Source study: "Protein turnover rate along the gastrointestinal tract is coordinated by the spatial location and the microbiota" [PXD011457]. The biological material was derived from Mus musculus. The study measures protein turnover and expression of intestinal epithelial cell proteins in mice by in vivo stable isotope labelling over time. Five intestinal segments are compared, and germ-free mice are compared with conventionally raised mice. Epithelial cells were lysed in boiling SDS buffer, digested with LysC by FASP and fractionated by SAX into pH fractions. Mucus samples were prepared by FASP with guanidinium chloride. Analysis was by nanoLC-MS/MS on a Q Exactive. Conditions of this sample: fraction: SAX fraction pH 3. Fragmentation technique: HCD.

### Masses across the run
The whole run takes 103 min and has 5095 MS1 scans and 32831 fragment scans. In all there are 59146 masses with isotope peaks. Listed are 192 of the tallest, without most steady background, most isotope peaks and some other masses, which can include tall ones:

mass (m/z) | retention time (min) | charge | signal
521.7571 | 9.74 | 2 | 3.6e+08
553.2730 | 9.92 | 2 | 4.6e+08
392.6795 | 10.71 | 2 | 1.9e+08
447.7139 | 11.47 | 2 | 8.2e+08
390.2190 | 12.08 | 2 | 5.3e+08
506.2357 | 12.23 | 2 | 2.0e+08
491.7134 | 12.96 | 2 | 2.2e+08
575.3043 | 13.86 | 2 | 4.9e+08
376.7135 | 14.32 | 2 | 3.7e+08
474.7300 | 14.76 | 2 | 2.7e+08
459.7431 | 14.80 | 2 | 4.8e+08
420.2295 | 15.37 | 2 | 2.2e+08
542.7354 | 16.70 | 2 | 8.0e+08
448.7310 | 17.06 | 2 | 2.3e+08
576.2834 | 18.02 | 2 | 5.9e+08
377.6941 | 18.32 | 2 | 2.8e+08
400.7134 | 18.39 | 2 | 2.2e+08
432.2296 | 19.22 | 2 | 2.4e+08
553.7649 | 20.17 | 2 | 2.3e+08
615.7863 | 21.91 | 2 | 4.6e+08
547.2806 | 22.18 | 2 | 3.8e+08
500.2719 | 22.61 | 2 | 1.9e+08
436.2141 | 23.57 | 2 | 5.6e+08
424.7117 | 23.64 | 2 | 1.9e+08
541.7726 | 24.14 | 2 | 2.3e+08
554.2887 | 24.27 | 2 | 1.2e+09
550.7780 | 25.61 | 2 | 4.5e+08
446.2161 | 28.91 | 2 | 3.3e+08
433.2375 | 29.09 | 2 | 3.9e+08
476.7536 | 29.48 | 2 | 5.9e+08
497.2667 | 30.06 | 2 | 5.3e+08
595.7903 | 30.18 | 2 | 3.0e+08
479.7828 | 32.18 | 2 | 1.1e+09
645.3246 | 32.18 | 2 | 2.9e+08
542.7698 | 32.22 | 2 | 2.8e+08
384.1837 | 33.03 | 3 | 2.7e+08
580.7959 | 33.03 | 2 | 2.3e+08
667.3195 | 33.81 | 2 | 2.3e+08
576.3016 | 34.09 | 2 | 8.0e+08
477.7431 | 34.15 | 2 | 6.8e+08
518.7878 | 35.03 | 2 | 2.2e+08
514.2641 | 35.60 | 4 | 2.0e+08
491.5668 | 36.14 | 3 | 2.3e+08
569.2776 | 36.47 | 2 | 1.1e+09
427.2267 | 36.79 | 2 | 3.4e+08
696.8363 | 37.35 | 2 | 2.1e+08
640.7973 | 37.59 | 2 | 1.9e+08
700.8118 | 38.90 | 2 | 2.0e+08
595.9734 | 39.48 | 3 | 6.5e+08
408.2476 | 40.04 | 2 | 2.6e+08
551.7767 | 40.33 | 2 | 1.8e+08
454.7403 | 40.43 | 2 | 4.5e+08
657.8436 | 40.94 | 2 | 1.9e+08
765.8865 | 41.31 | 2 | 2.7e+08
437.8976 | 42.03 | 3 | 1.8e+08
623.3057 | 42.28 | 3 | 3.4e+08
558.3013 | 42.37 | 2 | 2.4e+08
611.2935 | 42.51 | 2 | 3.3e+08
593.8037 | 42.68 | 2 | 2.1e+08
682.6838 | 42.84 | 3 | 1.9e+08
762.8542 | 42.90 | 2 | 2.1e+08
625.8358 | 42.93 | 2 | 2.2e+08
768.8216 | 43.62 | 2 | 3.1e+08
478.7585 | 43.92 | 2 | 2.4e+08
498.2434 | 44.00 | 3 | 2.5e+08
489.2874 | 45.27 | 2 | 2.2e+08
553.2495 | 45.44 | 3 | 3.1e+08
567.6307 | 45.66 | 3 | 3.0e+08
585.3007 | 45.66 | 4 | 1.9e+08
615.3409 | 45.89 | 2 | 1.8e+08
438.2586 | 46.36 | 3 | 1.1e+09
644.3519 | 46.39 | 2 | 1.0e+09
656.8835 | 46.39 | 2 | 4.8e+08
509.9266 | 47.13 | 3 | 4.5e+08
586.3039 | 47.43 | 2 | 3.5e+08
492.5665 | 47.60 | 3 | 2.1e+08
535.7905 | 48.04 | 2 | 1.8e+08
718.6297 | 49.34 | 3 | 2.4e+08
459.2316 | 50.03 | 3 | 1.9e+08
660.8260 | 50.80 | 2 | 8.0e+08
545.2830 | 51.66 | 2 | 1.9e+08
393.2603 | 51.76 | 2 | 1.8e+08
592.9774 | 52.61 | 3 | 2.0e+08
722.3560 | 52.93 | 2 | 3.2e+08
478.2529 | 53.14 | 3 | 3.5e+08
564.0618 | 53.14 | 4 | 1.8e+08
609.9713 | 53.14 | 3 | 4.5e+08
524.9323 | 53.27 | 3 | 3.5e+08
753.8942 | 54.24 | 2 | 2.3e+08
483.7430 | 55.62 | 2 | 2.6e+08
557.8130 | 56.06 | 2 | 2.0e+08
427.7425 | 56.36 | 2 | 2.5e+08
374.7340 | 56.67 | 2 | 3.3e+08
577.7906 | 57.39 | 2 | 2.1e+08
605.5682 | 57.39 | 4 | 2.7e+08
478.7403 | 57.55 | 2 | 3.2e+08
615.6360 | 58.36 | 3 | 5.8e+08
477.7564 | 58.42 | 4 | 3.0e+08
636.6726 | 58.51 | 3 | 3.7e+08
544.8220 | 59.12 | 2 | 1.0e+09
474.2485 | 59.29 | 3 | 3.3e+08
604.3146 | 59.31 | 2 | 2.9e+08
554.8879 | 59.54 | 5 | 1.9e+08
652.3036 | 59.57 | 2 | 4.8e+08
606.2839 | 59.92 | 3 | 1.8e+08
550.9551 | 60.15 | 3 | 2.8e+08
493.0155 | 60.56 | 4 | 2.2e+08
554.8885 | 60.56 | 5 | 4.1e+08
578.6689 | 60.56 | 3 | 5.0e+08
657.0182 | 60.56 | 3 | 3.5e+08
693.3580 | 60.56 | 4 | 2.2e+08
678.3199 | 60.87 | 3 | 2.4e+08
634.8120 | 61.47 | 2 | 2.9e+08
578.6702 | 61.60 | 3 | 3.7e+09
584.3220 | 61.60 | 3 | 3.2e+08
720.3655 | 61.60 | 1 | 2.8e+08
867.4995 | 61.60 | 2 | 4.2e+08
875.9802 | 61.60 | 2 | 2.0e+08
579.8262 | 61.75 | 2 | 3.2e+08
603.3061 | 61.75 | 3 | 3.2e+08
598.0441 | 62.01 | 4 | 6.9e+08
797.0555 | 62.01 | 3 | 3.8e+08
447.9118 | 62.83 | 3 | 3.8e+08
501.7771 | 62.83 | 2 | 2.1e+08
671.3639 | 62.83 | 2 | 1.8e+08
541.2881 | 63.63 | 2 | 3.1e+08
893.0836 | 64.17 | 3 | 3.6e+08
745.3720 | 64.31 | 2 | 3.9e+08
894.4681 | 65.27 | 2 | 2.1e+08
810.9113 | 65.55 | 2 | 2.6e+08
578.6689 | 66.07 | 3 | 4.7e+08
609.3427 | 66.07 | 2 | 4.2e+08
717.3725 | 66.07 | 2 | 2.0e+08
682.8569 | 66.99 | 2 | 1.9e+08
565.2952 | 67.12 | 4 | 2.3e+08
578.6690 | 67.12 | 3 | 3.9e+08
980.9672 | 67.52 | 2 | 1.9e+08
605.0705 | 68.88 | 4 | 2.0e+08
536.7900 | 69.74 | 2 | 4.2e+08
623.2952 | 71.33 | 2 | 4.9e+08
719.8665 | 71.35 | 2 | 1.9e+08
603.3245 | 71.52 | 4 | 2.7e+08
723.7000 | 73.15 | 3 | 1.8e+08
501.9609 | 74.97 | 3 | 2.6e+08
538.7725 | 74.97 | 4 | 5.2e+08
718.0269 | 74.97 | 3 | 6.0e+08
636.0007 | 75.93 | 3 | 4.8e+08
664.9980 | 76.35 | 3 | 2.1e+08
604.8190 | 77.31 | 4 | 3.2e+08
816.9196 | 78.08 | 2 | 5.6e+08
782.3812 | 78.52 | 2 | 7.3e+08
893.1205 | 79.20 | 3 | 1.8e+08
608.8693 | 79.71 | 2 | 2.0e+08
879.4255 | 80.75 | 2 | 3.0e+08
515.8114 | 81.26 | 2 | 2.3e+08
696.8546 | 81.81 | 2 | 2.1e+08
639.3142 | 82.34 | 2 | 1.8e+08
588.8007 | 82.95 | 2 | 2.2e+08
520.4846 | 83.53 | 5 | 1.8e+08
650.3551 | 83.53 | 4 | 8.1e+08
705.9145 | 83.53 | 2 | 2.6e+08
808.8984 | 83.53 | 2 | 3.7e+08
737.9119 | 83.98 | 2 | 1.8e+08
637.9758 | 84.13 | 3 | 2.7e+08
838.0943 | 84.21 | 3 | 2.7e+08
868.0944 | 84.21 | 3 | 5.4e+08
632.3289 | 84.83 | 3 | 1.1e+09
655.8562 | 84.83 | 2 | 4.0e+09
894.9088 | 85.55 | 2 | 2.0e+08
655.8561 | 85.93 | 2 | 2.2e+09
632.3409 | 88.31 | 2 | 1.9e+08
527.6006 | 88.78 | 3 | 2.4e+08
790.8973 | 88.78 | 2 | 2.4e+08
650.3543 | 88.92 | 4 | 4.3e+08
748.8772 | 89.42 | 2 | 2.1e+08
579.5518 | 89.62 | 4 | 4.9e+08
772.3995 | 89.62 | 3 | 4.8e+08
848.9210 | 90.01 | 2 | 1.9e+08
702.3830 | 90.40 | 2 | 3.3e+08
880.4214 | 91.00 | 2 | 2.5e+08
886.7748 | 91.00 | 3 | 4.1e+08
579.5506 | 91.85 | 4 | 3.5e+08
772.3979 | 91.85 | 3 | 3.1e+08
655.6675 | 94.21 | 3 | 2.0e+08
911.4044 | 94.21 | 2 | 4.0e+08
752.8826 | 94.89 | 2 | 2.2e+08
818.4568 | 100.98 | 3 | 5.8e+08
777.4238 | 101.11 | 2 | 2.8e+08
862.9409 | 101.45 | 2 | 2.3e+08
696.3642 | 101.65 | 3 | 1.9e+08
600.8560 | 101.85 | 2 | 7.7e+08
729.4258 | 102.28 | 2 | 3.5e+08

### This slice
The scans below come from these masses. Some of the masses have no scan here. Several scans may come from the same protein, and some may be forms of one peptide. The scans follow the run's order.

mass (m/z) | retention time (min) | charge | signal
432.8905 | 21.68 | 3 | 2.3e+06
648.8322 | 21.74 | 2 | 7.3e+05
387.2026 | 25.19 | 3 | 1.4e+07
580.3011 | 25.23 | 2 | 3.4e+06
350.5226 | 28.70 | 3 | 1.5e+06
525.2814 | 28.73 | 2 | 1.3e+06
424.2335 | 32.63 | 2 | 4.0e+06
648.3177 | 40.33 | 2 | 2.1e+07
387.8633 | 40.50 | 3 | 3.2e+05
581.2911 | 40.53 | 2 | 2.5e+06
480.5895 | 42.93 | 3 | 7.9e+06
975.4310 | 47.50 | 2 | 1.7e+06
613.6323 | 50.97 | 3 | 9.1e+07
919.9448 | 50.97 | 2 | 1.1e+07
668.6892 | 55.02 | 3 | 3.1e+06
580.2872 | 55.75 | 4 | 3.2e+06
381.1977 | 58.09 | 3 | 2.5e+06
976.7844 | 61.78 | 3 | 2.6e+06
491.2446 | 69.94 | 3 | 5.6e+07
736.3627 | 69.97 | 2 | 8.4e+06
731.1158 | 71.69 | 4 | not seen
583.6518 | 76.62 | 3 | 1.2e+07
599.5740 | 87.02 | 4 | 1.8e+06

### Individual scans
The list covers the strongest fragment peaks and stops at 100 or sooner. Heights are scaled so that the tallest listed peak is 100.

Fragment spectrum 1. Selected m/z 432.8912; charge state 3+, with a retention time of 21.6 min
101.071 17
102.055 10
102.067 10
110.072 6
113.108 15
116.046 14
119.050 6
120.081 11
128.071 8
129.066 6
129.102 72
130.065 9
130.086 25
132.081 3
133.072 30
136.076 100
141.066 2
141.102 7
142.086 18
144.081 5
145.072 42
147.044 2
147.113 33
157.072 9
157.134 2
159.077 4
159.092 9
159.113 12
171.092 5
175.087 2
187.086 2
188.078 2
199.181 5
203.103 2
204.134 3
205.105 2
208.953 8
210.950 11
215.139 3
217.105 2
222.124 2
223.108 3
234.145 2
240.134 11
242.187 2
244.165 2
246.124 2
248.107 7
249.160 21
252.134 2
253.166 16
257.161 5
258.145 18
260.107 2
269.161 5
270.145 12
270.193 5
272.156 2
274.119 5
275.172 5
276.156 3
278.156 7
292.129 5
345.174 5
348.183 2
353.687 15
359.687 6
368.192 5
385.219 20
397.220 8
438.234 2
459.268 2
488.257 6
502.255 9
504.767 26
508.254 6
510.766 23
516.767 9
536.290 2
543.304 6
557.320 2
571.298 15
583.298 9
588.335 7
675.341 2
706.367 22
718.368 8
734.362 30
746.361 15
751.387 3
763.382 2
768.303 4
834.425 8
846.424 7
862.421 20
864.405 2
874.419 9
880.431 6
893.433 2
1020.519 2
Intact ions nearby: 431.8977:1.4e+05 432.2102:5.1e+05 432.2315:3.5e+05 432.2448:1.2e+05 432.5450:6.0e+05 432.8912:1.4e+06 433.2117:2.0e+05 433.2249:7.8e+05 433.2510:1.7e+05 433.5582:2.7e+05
Call: KC[Carbamidomethyl]KPYGQKC[Carbamidomethyl]K, tentative, 45%; something unlisted, tentative, 55%
Protein: U-theraphotoxin-Pv9a (Pv_tr_11074.t1, A0A9Y0AWK4), if the peptide is right
Marked peaks:
- imm. Q, 101.071
- y1-18, 129.102
- y1-17, 130.086
- imm. Y, 136.076
- b2^2, 145.072
- y1, 147.113
- y8^2, 504.767
- a6, 706.367
- b6, 734.362
- a7, 834.425
- b7, 862.421
- y7, 880.431

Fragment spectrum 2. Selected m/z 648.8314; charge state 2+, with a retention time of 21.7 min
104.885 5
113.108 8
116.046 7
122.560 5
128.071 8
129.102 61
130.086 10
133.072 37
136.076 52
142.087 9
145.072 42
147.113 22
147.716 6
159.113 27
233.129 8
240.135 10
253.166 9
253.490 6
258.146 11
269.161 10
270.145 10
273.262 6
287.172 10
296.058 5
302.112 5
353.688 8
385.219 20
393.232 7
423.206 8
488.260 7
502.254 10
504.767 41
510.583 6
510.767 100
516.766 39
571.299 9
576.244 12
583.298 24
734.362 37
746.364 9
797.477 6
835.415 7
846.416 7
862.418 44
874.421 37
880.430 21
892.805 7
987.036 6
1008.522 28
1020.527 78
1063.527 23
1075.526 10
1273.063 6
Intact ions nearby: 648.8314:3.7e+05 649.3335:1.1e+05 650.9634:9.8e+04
Call: KC[Carbamidomethyl]KPYGQKC[Carbamidomethyl]K, confident, 98%
Protein: U-theraphotoxin-Pv9a (Pv_tr_11074.t1, A0A9Y0AWK4)
Marked peaks:
- y1-18, 129.102
- y1-17, 130.086
- imm. Y, 136.076
- y1, 147.113
- y8^2, 504.767
- b6, 734.362
- b7, 862.418
- y7, 880.430
- y8, 1008.522

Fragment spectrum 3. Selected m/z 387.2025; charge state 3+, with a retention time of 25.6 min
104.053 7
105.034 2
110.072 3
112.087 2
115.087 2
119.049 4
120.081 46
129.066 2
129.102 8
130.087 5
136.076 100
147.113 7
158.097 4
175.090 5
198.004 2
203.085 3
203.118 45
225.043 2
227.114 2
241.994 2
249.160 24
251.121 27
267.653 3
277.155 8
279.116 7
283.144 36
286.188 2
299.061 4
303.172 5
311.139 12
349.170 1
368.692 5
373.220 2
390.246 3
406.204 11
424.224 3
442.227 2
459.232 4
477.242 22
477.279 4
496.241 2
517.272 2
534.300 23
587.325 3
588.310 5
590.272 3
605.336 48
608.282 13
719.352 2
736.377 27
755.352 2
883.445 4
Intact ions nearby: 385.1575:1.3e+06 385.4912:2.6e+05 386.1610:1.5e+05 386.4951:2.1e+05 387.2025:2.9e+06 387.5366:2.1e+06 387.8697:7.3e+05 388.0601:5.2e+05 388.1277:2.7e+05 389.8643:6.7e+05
Call: IYFMAGSSRK, confident, 99%
Protein: Endoplasmin (Hsp90b1, P08113)
Marked peaks:
- imm. M, 104.053
- imm. R-17, 112.087
- imm. F, 120.081
- AG internal, 129.066
- y1-18, 129.102
- y1-17, 130.087
- imm. Y, 136.076
- y1, 147.113
- MA-28 internal, 175.090
- MA internal, 203.085
- a2, 249.160
- FM-28 internal, 251.121
- y5^2, 267.653
- b2, 277.155
- FM internal, 279.116
- YF-28 internal, 283.144
- y2-17, 286.188
- y6^2, 303.172
- YF internal, 311.139
- y7^2, 368.692
- y3-17, 373.220
- y3, 390.246
- b3, 424.224
- y8^2, 442.227
- y4, 477.279
- y5-17, 517.272
- y5, 534.300
- y6-18, 587.325
- y6-17, 588.310
- y6, 605.336
- y7-17, 719.352
- y7, 736.377
- y8, 883.445

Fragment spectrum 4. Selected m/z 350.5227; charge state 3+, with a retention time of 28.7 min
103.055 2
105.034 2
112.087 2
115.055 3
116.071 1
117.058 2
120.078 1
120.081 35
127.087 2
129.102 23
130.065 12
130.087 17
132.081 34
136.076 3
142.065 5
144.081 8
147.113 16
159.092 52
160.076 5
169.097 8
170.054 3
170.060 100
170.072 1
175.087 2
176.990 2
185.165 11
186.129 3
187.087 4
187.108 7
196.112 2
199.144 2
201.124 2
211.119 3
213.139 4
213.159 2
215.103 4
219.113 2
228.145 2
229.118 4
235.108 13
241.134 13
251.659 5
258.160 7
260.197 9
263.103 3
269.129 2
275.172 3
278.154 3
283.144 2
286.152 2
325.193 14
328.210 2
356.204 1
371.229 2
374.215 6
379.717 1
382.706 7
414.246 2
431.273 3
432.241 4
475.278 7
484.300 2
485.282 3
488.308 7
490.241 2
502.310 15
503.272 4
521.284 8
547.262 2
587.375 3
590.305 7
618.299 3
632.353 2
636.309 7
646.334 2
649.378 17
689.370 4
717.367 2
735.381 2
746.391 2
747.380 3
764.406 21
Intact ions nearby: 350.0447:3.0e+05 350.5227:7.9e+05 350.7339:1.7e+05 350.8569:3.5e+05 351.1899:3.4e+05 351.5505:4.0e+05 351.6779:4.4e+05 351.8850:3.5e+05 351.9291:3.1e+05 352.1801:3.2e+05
Call: WVDFARGAK, confident, 99%
Protein: Lupus La protein homolog (Ssb, P32067)
Marked peaks:
- imm. R-17, 112.087
- imm. F, 120.081
- y1-18, 129.102
- y1-17, 130.087
- y1, 147.113
- imm. W, 159.092
- y2-17, 201.124
- y5^2, 251.659
- a2, 258.160
- y3, 275.172
- b2, 286.152
- y6^2, 325.193
- ARGA internal, 356.204
- y7^2, 382.706
- y4-17, 414.246
- y4, 431.273
- y8^2, 432.241
- y5-17, 485.282
- DFAR internal, 490.241
- y5, 502.310
- y6-17, 632.353
- y6, 649.378
- y7-18, 746.391
- y7-17, 747.380
- y7, 764.406

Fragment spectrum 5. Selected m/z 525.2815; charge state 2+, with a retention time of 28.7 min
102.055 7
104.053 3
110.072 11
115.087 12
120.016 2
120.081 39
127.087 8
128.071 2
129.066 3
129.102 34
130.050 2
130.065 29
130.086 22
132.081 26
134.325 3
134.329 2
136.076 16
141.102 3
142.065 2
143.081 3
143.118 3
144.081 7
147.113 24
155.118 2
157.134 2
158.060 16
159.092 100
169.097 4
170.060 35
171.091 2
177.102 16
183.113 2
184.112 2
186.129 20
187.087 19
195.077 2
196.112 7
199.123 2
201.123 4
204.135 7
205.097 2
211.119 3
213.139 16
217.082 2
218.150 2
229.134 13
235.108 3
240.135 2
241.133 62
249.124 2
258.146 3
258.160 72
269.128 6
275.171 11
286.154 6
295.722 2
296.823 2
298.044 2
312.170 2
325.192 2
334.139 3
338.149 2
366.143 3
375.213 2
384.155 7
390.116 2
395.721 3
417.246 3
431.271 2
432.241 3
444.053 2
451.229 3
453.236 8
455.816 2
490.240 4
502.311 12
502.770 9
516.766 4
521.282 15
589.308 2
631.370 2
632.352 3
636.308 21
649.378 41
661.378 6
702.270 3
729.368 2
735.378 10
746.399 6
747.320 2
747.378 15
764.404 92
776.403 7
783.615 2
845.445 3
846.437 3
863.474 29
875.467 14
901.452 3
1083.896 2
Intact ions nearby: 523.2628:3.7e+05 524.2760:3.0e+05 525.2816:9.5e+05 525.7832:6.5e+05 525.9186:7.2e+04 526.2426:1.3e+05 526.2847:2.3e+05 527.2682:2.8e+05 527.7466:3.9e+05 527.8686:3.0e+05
Same neutral mass as scan 4, at another charge and at about the same time. Shared peaks include scan 4's y1, y3, y4, y5, y6, y6^2, y7 and y8^2.
Call: WVDFARGAK, confident, 99%
Protein: Lupus La protein homolog (Ssb, P32067)
Marked peaks:
- imm. F, 120.081
- GA internal, 129.066
- y1-18, 129.102
- y1-17, 130.086
- y1, 147.113
- imm. W, 159.092
- y2-17, 201.123
- y2, 218.150
- y3-17, 258.146
- a2, 258.160
- y3, 275.171
- b2, 286.154
- y6^2, 325.192
- DFA internal, 334.139
- FAR internal, 375.213
- y4, 431.271
- y8^2, 432.241
- DFAR internal, 490.240
- y5, 502.311
- precursor-17^2, 516.766
- y6-17, 632.352
- y6, 649.378
- y7-18, 746.399
- y7-17, 747.378
- y7, 764.404
- y8, 863.474

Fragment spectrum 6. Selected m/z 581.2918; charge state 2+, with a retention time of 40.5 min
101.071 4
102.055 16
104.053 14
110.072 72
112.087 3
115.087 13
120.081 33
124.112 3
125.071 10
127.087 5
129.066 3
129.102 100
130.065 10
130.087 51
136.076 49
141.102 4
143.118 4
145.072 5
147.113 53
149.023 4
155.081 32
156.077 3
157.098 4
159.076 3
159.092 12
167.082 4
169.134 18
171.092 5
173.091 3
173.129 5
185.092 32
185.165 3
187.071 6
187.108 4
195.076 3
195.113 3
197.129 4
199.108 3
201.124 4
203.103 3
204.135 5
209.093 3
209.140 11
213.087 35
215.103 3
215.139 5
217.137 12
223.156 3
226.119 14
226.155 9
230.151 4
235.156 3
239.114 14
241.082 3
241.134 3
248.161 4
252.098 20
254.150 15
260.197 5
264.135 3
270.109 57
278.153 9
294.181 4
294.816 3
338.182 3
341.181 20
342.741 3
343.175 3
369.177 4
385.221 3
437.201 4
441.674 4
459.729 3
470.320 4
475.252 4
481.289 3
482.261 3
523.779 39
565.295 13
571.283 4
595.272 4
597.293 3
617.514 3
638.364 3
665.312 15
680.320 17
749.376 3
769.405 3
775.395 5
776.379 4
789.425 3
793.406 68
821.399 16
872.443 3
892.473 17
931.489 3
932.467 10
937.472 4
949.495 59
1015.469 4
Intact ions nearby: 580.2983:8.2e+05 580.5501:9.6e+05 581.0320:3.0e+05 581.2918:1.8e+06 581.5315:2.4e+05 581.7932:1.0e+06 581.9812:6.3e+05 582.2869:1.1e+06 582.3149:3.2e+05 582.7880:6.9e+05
Call: DPGVLDRMMK, confident, 99%
Protein: Protein S100-A11 (S100a11, P50543)
Marked peaks:
- imm. M, 104.053
- imm. R-17, 112.087
- PG-28 internal, 127.087
- y1-18, 129.102
- y1-17, 130.087
- y1, 147.113
- PG internal, 155.081
- GV internal, 157.098
- a2, 185.092
- b2-18, 195.076
- b2, 213.087
- b3-18, 252.098
- PGV internal, 254.150
- b3, 270.109
- y2, 278.153
- a4, 341.181
- b4, 369.177
- LDR internal, 385.221
- y8^2, 475.252
- b5, 482.261
- y9^2, 523.779
- y4, 565.295
- b6, 597.293
- PGVLDR internal, 638.364
- y5, 680.320
- y6-18, 775.395
- y6-17, 776.379
- y6, 793.406
- y7, 892.473
- y8-18, 931.489
- y8-17, 932.467
- y8, 949.495
- b9, 1015.469

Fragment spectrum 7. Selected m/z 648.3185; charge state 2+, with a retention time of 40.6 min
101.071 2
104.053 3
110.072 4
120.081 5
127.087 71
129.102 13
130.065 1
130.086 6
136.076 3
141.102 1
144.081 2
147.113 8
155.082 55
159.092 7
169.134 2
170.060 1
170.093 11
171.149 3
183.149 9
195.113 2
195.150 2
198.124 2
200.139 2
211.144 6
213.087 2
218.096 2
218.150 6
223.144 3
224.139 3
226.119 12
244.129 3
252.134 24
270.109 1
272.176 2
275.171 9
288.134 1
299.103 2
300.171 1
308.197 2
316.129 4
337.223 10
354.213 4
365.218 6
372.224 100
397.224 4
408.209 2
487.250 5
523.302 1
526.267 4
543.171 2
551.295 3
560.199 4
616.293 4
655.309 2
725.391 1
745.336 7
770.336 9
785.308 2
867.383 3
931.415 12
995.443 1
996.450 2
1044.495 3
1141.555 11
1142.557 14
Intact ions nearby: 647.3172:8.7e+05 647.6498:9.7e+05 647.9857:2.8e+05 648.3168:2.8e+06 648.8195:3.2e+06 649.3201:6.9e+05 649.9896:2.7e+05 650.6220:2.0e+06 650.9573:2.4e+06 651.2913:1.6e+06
Call: GPPLWEEDPGAK, confident, 99%
Protein: Protein disulfide-isomerase A5 (Pdia5, Q921X9)
Marked peaks:
- a2, 127.087
- y1-18, 129.102
- y1-17, 130.086
- y1, 147.113
- b2, 155.082
- imm. W, 159.092
- PL-28 internal, 183.149
- PP internal, 195.113
- y2-18, 200.139
- PL internal, 211.144
- DP internal, 213.087
- y2, 218.150
- a3, 224.139
- PGA internal, 226.119
- b3, 252.134
- DPG internal, 270.109
- LW-28 internal, 272.176
- y3, 275.171
- WE-28 internal, 288.134
- LW internal, 300.171
- PPL internal, 308.197
- WE internal, 316.129
- a4, 337.223
- y4-18, 354.213
- b4, 365.218
- y4, 372.224
- PLW internal, 397.224
- y5, 487.250
- a5, 523.302
- PLWE internal, 526.267
- b5, 551.295
- WEED internal, 560.199
- y6, 616.293
- PLWEE internal, 655.309
- y7, 745.336
- PLWEED internal, 770.336
- y8, 931.415
- y9, 1044.495
- y10, 1141.555
- y10 iso1, 1142.557

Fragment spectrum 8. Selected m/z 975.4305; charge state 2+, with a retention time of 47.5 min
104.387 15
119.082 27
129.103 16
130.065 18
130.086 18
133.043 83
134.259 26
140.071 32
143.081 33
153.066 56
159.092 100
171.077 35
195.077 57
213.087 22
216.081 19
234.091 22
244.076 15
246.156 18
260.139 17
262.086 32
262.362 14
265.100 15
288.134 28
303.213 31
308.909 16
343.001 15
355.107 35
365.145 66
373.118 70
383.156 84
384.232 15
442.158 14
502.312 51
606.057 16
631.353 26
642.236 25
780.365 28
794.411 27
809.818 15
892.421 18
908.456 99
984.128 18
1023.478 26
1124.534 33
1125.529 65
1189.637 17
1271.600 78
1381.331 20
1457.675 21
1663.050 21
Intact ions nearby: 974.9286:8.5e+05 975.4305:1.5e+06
Call: ETC[Carbamidomethyl]TWFTDNYEQARK via the M+1 peak, confident, 99%
Protein: GDP-L-fucose synthase (Gfus, P23591)
Marked peaks:
- y1-18, 129.103
- y1-17, 130.086
- imm. C(cam), 133.043
- imm. W, 159.092
- b2-18, 213.087
- y2, 303.213
- b3-18, 373.118
- y4, 502.312
- y5, 631.353
- y6, 794.411
- y7, 908.456
- y8, 1023.478
- y9, 1124.534
- y9 iso1, 1125.529
- y10, 1271.600
- y11, 1457.675

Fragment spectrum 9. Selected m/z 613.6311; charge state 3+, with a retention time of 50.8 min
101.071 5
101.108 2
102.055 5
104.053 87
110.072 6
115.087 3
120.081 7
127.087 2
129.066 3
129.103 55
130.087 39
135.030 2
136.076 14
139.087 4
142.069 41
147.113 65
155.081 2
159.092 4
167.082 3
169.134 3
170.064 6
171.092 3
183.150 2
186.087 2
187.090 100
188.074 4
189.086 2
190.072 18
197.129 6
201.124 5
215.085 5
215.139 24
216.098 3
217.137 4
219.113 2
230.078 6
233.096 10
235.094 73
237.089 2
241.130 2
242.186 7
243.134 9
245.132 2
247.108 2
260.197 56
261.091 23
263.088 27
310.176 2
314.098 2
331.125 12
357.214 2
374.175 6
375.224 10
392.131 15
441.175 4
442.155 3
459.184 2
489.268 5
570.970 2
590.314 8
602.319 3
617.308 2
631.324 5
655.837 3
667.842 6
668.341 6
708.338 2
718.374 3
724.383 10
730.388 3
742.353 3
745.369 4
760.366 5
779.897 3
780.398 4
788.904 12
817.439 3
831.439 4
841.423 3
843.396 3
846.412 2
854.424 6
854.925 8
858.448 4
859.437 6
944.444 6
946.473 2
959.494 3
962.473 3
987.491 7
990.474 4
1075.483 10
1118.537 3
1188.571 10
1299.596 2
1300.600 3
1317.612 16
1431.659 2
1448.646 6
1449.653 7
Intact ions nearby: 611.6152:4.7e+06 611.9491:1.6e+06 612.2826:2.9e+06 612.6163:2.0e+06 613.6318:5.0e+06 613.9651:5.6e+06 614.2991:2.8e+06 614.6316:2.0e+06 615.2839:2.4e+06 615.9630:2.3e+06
Call: MMEIMTREVQTNDLK, confident, 99%
Protein: Small ribosomal subunit protein eS1 (Rps3a, P97351)
Marked peaks:
- imm. Q, 101.071
- imm. K, 101.108
- imm. E, 102.055
- imm. M, 104.053
- y1-18, 129.103
- y1-17, 130.087
- y1, 147.113
- MT-18 internal, 215.085
- EI-28 internal, 215.139
- TN internal, 216.098
- IM-28 internal, 217.137
- ND internal, 230.078
- MT internal, 233.096
- a2, 235.094
- y2-18, 242.186
- EI internal, 243.134
- IM internal, 245.132
- y2, 260.197
- ME internal, 261.091
- b2, 263.088
- TND internal, 331.125
- y3-18, 357.214
- MEI internal, 374.175
- y3, 375.224
- b3, 392.131
- QTND internal, 459.184
- y4, 489.268
- y5, 590.314
- y10^2, 602.319
- y11^2, 667.842
- y11^2 iso1, 668.341
- y6, 718.374
- y12^2, 724.383
- y13-18^2, 779.897
- y13-18^2 iso1, 780.398
- y13^2, 788.904
- y7, 817.439
- y14^2, 854.424
- y14^2 iso1, 854.925

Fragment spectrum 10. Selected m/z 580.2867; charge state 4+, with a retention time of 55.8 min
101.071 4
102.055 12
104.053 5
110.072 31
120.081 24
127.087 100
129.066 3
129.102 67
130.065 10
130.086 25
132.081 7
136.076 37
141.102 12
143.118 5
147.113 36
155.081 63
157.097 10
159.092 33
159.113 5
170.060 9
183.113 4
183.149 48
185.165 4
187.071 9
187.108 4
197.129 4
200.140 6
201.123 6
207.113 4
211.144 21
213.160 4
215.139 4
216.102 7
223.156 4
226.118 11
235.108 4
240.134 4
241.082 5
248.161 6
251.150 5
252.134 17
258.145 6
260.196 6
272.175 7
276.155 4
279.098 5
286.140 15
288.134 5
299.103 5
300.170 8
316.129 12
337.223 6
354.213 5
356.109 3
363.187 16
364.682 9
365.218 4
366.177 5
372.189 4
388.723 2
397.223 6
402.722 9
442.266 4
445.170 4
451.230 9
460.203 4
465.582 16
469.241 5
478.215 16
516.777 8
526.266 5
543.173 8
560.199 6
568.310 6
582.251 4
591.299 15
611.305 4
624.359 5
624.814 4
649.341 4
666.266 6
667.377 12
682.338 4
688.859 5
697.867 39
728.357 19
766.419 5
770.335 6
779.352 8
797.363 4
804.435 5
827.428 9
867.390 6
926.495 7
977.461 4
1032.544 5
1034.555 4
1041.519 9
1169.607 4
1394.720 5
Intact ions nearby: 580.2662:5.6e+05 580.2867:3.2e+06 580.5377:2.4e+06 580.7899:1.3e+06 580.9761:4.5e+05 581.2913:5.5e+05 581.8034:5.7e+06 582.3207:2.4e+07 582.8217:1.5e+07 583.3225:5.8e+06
Compared with scan 7, the neutral mass is about 1022.50 Da heavier. Recurring here: scan 7's b2, b3, b4 and y1. Moved by the same mass: scan 7's y4 to 1394.720 (y13 here).
Call: GPPLWEEDPGAKDVVHIDSEK, confident, 99%
Protein: Protein disulfide-isomerase A5 (Pdia5, Q921X9)
Marked peaks:
- GA-28 internal, 101.071
- imm. E, 102.055
- imm. H, 110.072
- a2, 127.087
- GA internal, 129.066
- y1-18, 129.102
- y1-17, 130.086
- y1, 147.113
- b2, 155.081
- imm. W, 159.092
- PL-28 internal, 183.149
- AK internal, 200.140
- PL internal, 211.144
- HI-28 internal, 223.156
- PGA internal, 226.118
- HI internal, 251.150
- b3, 252.134
- y2-18, 258.145
- LW-28 internal, 272.175
- y2, 276.155
- WE-28 internal, 288.134
- LW internal, 300.170
- WE internal, 316.129
- a4, 337.223
- PGAK internal, 354.213
- y3, 363.187
- y6^2, 364.682
- b4, 365.218
- HID internal, 366.177
- GAKD internal, 372.189
- PLW internal, 397.223
- KDVV internal, 442.266
- WEE internal, 445.170
- DVVH internal, 451.230
- y4-18, 460.203
- y13^3, 465.582
- PGAKD internal, 469.241
- y4, 478.215
- PLWE internal, 526.266
- WEED internal, 560.199
- PGAKDV internal, 568.310
- y5, 591.299
- y12^2, 649.341
- y13-18^2, 688.859
- y13^2, 697.867
- y6, 728.357
- PLWEED internal, 770.335
- y7, 827.428
- y8, 926.495
- y17^2, 977.461
- y9, 1041.519
- y10, 1169.607
- y13, 1394.720

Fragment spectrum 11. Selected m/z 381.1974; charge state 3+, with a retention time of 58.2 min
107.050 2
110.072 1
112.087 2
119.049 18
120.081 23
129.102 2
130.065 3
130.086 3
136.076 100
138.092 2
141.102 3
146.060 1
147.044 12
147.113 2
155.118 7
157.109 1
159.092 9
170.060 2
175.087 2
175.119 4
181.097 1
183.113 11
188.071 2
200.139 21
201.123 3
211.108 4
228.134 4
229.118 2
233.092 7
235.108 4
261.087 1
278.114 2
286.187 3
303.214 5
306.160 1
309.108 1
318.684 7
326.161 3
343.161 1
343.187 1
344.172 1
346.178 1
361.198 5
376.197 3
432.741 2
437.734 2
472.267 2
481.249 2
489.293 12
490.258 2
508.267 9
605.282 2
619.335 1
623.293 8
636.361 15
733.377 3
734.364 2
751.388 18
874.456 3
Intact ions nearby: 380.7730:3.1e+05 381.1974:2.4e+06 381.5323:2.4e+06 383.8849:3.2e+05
Call: YNLDFWRK, confident, 99%
Protein: GDP-L-fucose synthase (Gfus, P23591)
Marked peaks:
- imm. R-17, 112.087
- imm. F, 120.081
- y1-18, 129.102
- y1-17, 130.086
- imm. Y, 136.076
- y1, 147.113
- imm. W, 159.092
- NL-28 internal, 200.139
- LD-28 internal, 201.123
- NL internal, 228.134
- LD internal, 229.118
- b2-17, 261.087
- b2, 278.114
- y2-17, 286.187
- y2, 303.214
- y4^2, 318.684
- NLD internal, 343.161
- WR internal, 343.187
- y5^2, 376.197
- y6^2, 432.741
- y3-17, 472.267
- y7-17^2, 481.249
- y3, 489.293
- FWR internal, 490.258
- DFWR internal, 605.282
- y4-17, 619.335
- y4, 636.361
- y5-18, 733.377
- y5-17, 734.364
- y5, 751.388

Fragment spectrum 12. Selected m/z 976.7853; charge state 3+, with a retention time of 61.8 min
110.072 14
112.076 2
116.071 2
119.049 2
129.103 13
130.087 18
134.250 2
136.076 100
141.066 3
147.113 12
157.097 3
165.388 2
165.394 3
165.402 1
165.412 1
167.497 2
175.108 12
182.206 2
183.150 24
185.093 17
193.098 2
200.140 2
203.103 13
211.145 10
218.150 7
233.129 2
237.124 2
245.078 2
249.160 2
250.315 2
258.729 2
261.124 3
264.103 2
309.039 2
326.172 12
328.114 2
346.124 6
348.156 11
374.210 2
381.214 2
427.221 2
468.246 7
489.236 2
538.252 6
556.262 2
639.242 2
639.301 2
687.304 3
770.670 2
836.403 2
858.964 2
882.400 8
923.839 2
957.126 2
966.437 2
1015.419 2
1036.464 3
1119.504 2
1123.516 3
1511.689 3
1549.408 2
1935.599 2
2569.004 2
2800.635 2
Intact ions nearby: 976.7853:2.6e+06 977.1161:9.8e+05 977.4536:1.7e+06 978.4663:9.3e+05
Call: TTYPIDETMIHN[Deamidated]GPPHSSNFGYSYAK, leaning, 80%; TTYPIDETMIHNGPPHSSNFGYSYAK via the M+1 peak, doubtful, 10%
Protein: GDP-L-fucose synthase (Gfus, P23591)
Marked peaks, taking the likeliest candidate:
- imm. H, 110.072
- y1-18, 129.103
- y1-17, 130.087
- imm. Y, 136.076
- y1, 147.113
- a2, 175.108
- PI-28 internal, 183.150
- b2-18, 185.093
- y2-18, 200.140
- b2, 203.103
- PI internal, 211.145
- y2, 218.150
- YP-28 internal, 233.129
- DE internal, 245.078
- YP internal, 261.124
- PID internal, 326.172
- DET-18 internal, 328.114
- DET internal, 346.124
- b3-18, 348.156
- YPI internal, 374.210
- y3, 381.214
- y4, 468.246
- YPID internal, 489.236
- PIDET internal, 556.262
- PIDETM internal, 687.304
- y16^2, 882.400
- y20^2, 1119.504
- y10, 1123.516
- y14, 1511.689

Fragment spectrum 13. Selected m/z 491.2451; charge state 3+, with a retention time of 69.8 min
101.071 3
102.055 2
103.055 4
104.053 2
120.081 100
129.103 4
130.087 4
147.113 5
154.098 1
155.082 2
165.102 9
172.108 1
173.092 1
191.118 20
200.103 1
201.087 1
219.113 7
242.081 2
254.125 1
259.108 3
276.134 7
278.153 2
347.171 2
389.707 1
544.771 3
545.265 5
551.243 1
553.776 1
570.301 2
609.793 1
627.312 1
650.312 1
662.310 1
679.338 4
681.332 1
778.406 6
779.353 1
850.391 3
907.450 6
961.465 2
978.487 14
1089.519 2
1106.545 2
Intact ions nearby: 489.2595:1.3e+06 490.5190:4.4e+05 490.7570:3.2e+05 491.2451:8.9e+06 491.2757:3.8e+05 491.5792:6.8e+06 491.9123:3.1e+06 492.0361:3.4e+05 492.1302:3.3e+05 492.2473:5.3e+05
Call: FAFQAEVNRMMK, confident, 99%
Protein: Endoplasmin (Hsp90b1, P08113)
Marked peaks:
- imm. Q, 101.071
- imm. E, 102.055
- imm. M, 104.053
- imm. F, 120.081
- y1-18, 129.103
- y1-17, 130.087
- y1, 147.113
- QA-28 internal, 172.108
- AE-28 internal, 173.092
- a2, 191.118
- QA internal, 200.103
- AE internal, 201.087
- b2, 219.113
- FQ internal, 276.134
- y2, 278.153
- AFQ internal, 347.171
- y6^2, 389.707
- y9-18^2, 544.771
- y9-17^2, 545.265
- y9^2, 553.776
- y10^2, 627.312
- y5-17, 662.310
- y5, 679.338
- y6, 778.406
- y7, 907.450
- y8-17, 961.465
- y8, 978.487
- y9-17, 1089.519
- y9, 1106.545

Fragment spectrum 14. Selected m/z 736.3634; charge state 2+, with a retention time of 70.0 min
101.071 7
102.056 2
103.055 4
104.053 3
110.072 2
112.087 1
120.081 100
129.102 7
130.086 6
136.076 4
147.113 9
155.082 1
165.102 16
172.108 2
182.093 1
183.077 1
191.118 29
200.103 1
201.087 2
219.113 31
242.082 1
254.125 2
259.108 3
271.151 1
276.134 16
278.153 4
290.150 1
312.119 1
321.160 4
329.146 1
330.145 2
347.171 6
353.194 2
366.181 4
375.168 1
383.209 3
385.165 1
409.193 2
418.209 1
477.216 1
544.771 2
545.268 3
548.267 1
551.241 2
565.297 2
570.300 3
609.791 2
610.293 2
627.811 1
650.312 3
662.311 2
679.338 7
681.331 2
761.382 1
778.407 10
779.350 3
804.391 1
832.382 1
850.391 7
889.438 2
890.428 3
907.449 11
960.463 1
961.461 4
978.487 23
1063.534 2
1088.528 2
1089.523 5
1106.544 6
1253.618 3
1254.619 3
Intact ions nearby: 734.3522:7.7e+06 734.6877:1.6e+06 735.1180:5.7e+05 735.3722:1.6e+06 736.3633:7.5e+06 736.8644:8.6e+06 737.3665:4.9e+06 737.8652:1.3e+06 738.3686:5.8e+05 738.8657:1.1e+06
The same neutral mass as scan 13, at another charge and at about the same time. Recurring here: that scan's b2, y1, y2, y5, y6, y8 and y9.
Call: FAFQAEVNRMMK, confident, 99%
Protein: Endoplasmin (Hsp90b1, P08113)
Marked peaks:
- imm. Q, 101.071
- imm. E, 102.056
- imm. M, 104.053
- imm. R-17, 112.087
- imm. F, 120.081
- y1-18, 129.102
- y1-17, 130.086
- y1, 147.113
- QA-28 internal, 172.108
- AE-18 internal, 183.077
- a2, 191.118
- QA internal, 200.103
- AE internal, 201.087
- b2, 219.113
- NR internal, 271.151
- FQ internal, 276.134
- y2, 278.153
- QAE internal, 329.146
- AFQ internal, 347.171
- b3, 366.181
- y3, 409.193
- AFQA internal, 418.209
- b4-17, 477.216
- y9-18^2, 544.771
- y9-17^2, 545.268
- y4-17, 548.267
- y4, 565.297
- y5-17, 662.311
- y5, 679.338
- y6-17, 761.382
- y6, 778.407
- y7-17, 890.428
- y8-17, 961.461
- y8, 978.487
- b9, 1063.534
- y9-18, 1088.528
- y9-17, 1089.523
- y9, 1106.544
- y10, 1253.618
- y10 iso1, 1254.619

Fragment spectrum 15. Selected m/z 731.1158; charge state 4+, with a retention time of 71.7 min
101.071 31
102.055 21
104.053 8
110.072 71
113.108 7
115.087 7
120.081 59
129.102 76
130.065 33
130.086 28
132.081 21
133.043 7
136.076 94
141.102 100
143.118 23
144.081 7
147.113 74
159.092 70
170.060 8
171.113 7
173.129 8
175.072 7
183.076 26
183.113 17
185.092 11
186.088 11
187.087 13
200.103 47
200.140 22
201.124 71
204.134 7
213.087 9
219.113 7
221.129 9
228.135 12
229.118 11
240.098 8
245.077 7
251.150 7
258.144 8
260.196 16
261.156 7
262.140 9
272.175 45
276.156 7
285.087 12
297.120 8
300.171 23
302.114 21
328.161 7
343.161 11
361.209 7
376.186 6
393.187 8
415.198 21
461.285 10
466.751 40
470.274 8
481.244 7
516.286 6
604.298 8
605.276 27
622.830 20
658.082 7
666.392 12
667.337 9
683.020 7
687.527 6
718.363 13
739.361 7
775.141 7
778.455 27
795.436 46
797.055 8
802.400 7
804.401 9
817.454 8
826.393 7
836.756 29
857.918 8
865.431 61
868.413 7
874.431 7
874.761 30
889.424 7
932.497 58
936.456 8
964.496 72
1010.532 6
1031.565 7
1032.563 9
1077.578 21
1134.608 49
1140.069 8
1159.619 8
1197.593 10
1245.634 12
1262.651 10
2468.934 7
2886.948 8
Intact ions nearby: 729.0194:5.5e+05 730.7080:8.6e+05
Call: IWDLNMENRPVETYQVHEYLRSK via the M+1 peak, fairly confident, 85%; something unlisted, doubtful, 15%
Protein: Serine/threonine-protein phosphatase 2A 55 kDa regulatory subunit B alpha isoform (Ppp2r2a, Q6P1F6)
Marked peaks:
- imm. Q, 101.071
- imm. E, 102.055
- imm. M, 104.053
- imm. H, 110.072
- y1-18, 129.102
- y1-17, 130.086
- imm. Y, 136.076
- y1, 147.113
- imm. W, 159.092
- a2, 272.175
- b2, 300.171
- DLN internal, 343.161
- b3, 415.198
- y7^2, 466.751
- y8^2, 516.286
- y5, 666.392
- y6, 795.436
- y21^3, 874.431
- y21^3 iso1, 874.761
- y7, 932.497
- y22^3, 936.456
- y8, 1031.565
- y8 iso1, 1032.563
- y18^2, 1140.069
- y9, 1159.619

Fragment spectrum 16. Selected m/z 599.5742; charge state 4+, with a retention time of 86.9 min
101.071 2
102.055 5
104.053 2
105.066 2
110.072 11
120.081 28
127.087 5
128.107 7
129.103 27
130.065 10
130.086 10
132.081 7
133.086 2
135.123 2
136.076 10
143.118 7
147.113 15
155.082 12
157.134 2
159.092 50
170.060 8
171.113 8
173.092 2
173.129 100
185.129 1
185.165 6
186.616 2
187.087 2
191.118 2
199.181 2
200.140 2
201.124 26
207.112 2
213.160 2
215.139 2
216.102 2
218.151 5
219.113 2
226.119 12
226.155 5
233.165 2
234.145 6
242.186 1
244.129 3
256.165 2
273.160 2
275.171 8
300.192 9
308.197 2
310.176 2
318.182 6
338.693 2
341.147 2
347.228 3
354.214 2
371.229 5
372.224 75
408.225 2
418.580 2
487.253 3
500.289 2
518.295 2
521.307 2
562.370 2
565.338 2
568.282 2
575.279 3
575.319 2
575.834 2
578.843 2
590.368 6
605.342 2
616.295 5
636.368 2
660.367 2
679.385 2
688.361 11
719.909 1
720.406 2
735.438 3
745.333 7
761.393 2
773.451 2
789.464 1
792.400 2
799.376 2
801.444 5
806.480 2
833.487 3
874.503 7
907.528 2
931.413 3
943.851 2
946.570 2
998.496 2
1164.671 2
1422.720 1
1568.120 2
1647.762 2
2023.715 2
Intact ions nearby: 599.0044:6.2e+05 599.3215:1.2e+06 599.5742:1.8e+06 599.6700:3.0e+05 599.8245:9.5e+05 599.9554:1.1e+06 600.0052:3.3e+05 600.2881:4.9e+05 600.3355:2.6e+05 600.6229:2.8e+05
Call: SIVAFLKDPKGPPLWEEDPGAK via the M+1 peak, confident, 99%
Protein: Protein disulfide-isomerase A5 (Pdia5, Q921X9)
Marked peaks:
- imm. E, 102.055
- imm. F, 120.081
- GP-28 internal, 127.087
- y1-18, 129.103
- y1-17, 130.086
- VA-28 internal, 143.118
- y1, 147.113
- GP internal, 155.082
- imm. W, 159.092
- VA internal, 171.113
- a2, 173.129
- IV-28 internal, 185.165
- y4^2, 186.616
- AF-28 internal, 191.118
- y2-18, 200.140
- b2, 201.124
- IV internal, 213.160
- y2, 218.151
- AF internal, 219.113
- PGA internal, 226.119
- PK internal, 226.155
- LK internal, 242.186
- y5^2, 244.129
- y3, 275.171
- b3, 300.192
- PPL internal, 308.197
- VAF internal, 318.182
- DPGA internal, 341.147
- y4-18, 354.214
- b4, 371.229
- y4, 372.224
- b12^3, 418.580
- y5, 487.253
- b5-18, 500.289
- b5, 518.295
- b11^2, 578.843
- PKGPPL internal, 590.368
- y6, 616.295
- y7, 745.333
- b8, 874.503
- y8, 931.413

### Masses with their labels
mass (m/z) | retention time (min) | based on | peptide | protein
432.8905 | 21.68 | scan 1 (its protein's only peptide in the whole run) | KC[Carbamidomethyl]KPYGQKC[Carbamidomethyl]K (only a guess) | U-theraphotoxin-Pv9a (A0A9Y0AWK4), if the peptide is right (rests on one peptide)
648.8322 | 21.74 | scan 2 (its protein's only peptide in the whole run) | KC[Carbamidomethyl]KPYGQKC[Carbamidomethyl]K | U-theraphotoxin-Pv9a (A0A9Y0AWK4) (rests on one peptide)
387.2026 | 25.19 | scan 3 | IYFMAGSSRK | Hsp90b1
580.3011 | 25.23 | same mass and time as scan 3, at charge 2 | IYFMAGSSRK | Hsp90b1
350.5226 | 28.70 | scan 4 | WVDFARGAK | Ssb
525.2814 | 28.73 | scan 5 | WVDFARGAK | Ssb
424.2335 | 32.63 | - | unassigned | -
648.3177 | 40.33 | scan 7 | GPPLWEEDPGAK | Pdia5
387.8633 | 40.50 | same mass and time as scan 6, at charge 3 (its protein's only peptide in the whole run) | DPGVLDRMMK | S100a11 (rests on one peptide)
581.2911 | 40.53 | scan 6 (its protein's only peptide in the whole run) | DPGVLDRMMK | S100a11 (rests on one peptide)
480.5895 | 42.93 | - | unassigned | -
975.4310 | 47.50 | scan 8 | ETC[Carbamidomethyl]TWFTDNYEQARK via the M+1 peak | Gfus
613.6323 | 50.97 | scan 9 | MMEIMTREVQTNDLK | Rps3a
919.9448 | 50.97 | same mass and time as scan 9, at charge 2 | MMEIMTREVQTNDLK | Rps3a
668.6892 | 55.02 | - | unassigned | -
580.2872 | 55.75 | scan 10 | GPPLWEEDPGAKDVVHIDSEK | Pdia5
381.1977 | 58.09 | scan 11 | YNLDFWRK | Gfus
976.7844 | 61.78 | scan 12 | TTYPIDETMIHN[Deamidated]GPPHSSNFGYSYAK (uncertain) | Gfus
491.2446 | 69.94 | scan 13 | FAFQAEVNRMMK | Hsp90b1
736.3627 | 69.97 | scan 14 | FAFQAEVNRMMK | Hsp90b1
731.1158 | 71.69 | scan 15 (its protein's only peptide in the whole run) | IWDLNMENRPVETYQVHEYLRSK via the M+1 peak | Ppp2r2a (rests on one peptide)
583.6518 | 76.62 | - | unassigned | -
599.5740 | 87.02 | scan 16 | SIVAFLKDPKGPPLWEEDPGAK via the M+1 peak | Pdia5

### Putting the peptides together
- Scans 3, 13 and 14: 2 peptides of Endoplasmin (Hsp90b1, P08113). These scans cover residues 76-87 and 538-547 of its 802 residues.
- Scans 7, 10 and 16: 3 peptides of Protein disulfide-isomerase A5 (Pdia5, Q921X9). These scans cover residues 128-158 of its 517 residues.
- Scans 8, 11 and 12: 3 peptides of GDP-L-fucose synthase (Gfus, P23591). These scans cover residues 82-89, 122-147 and 307-321 of its 321 residues.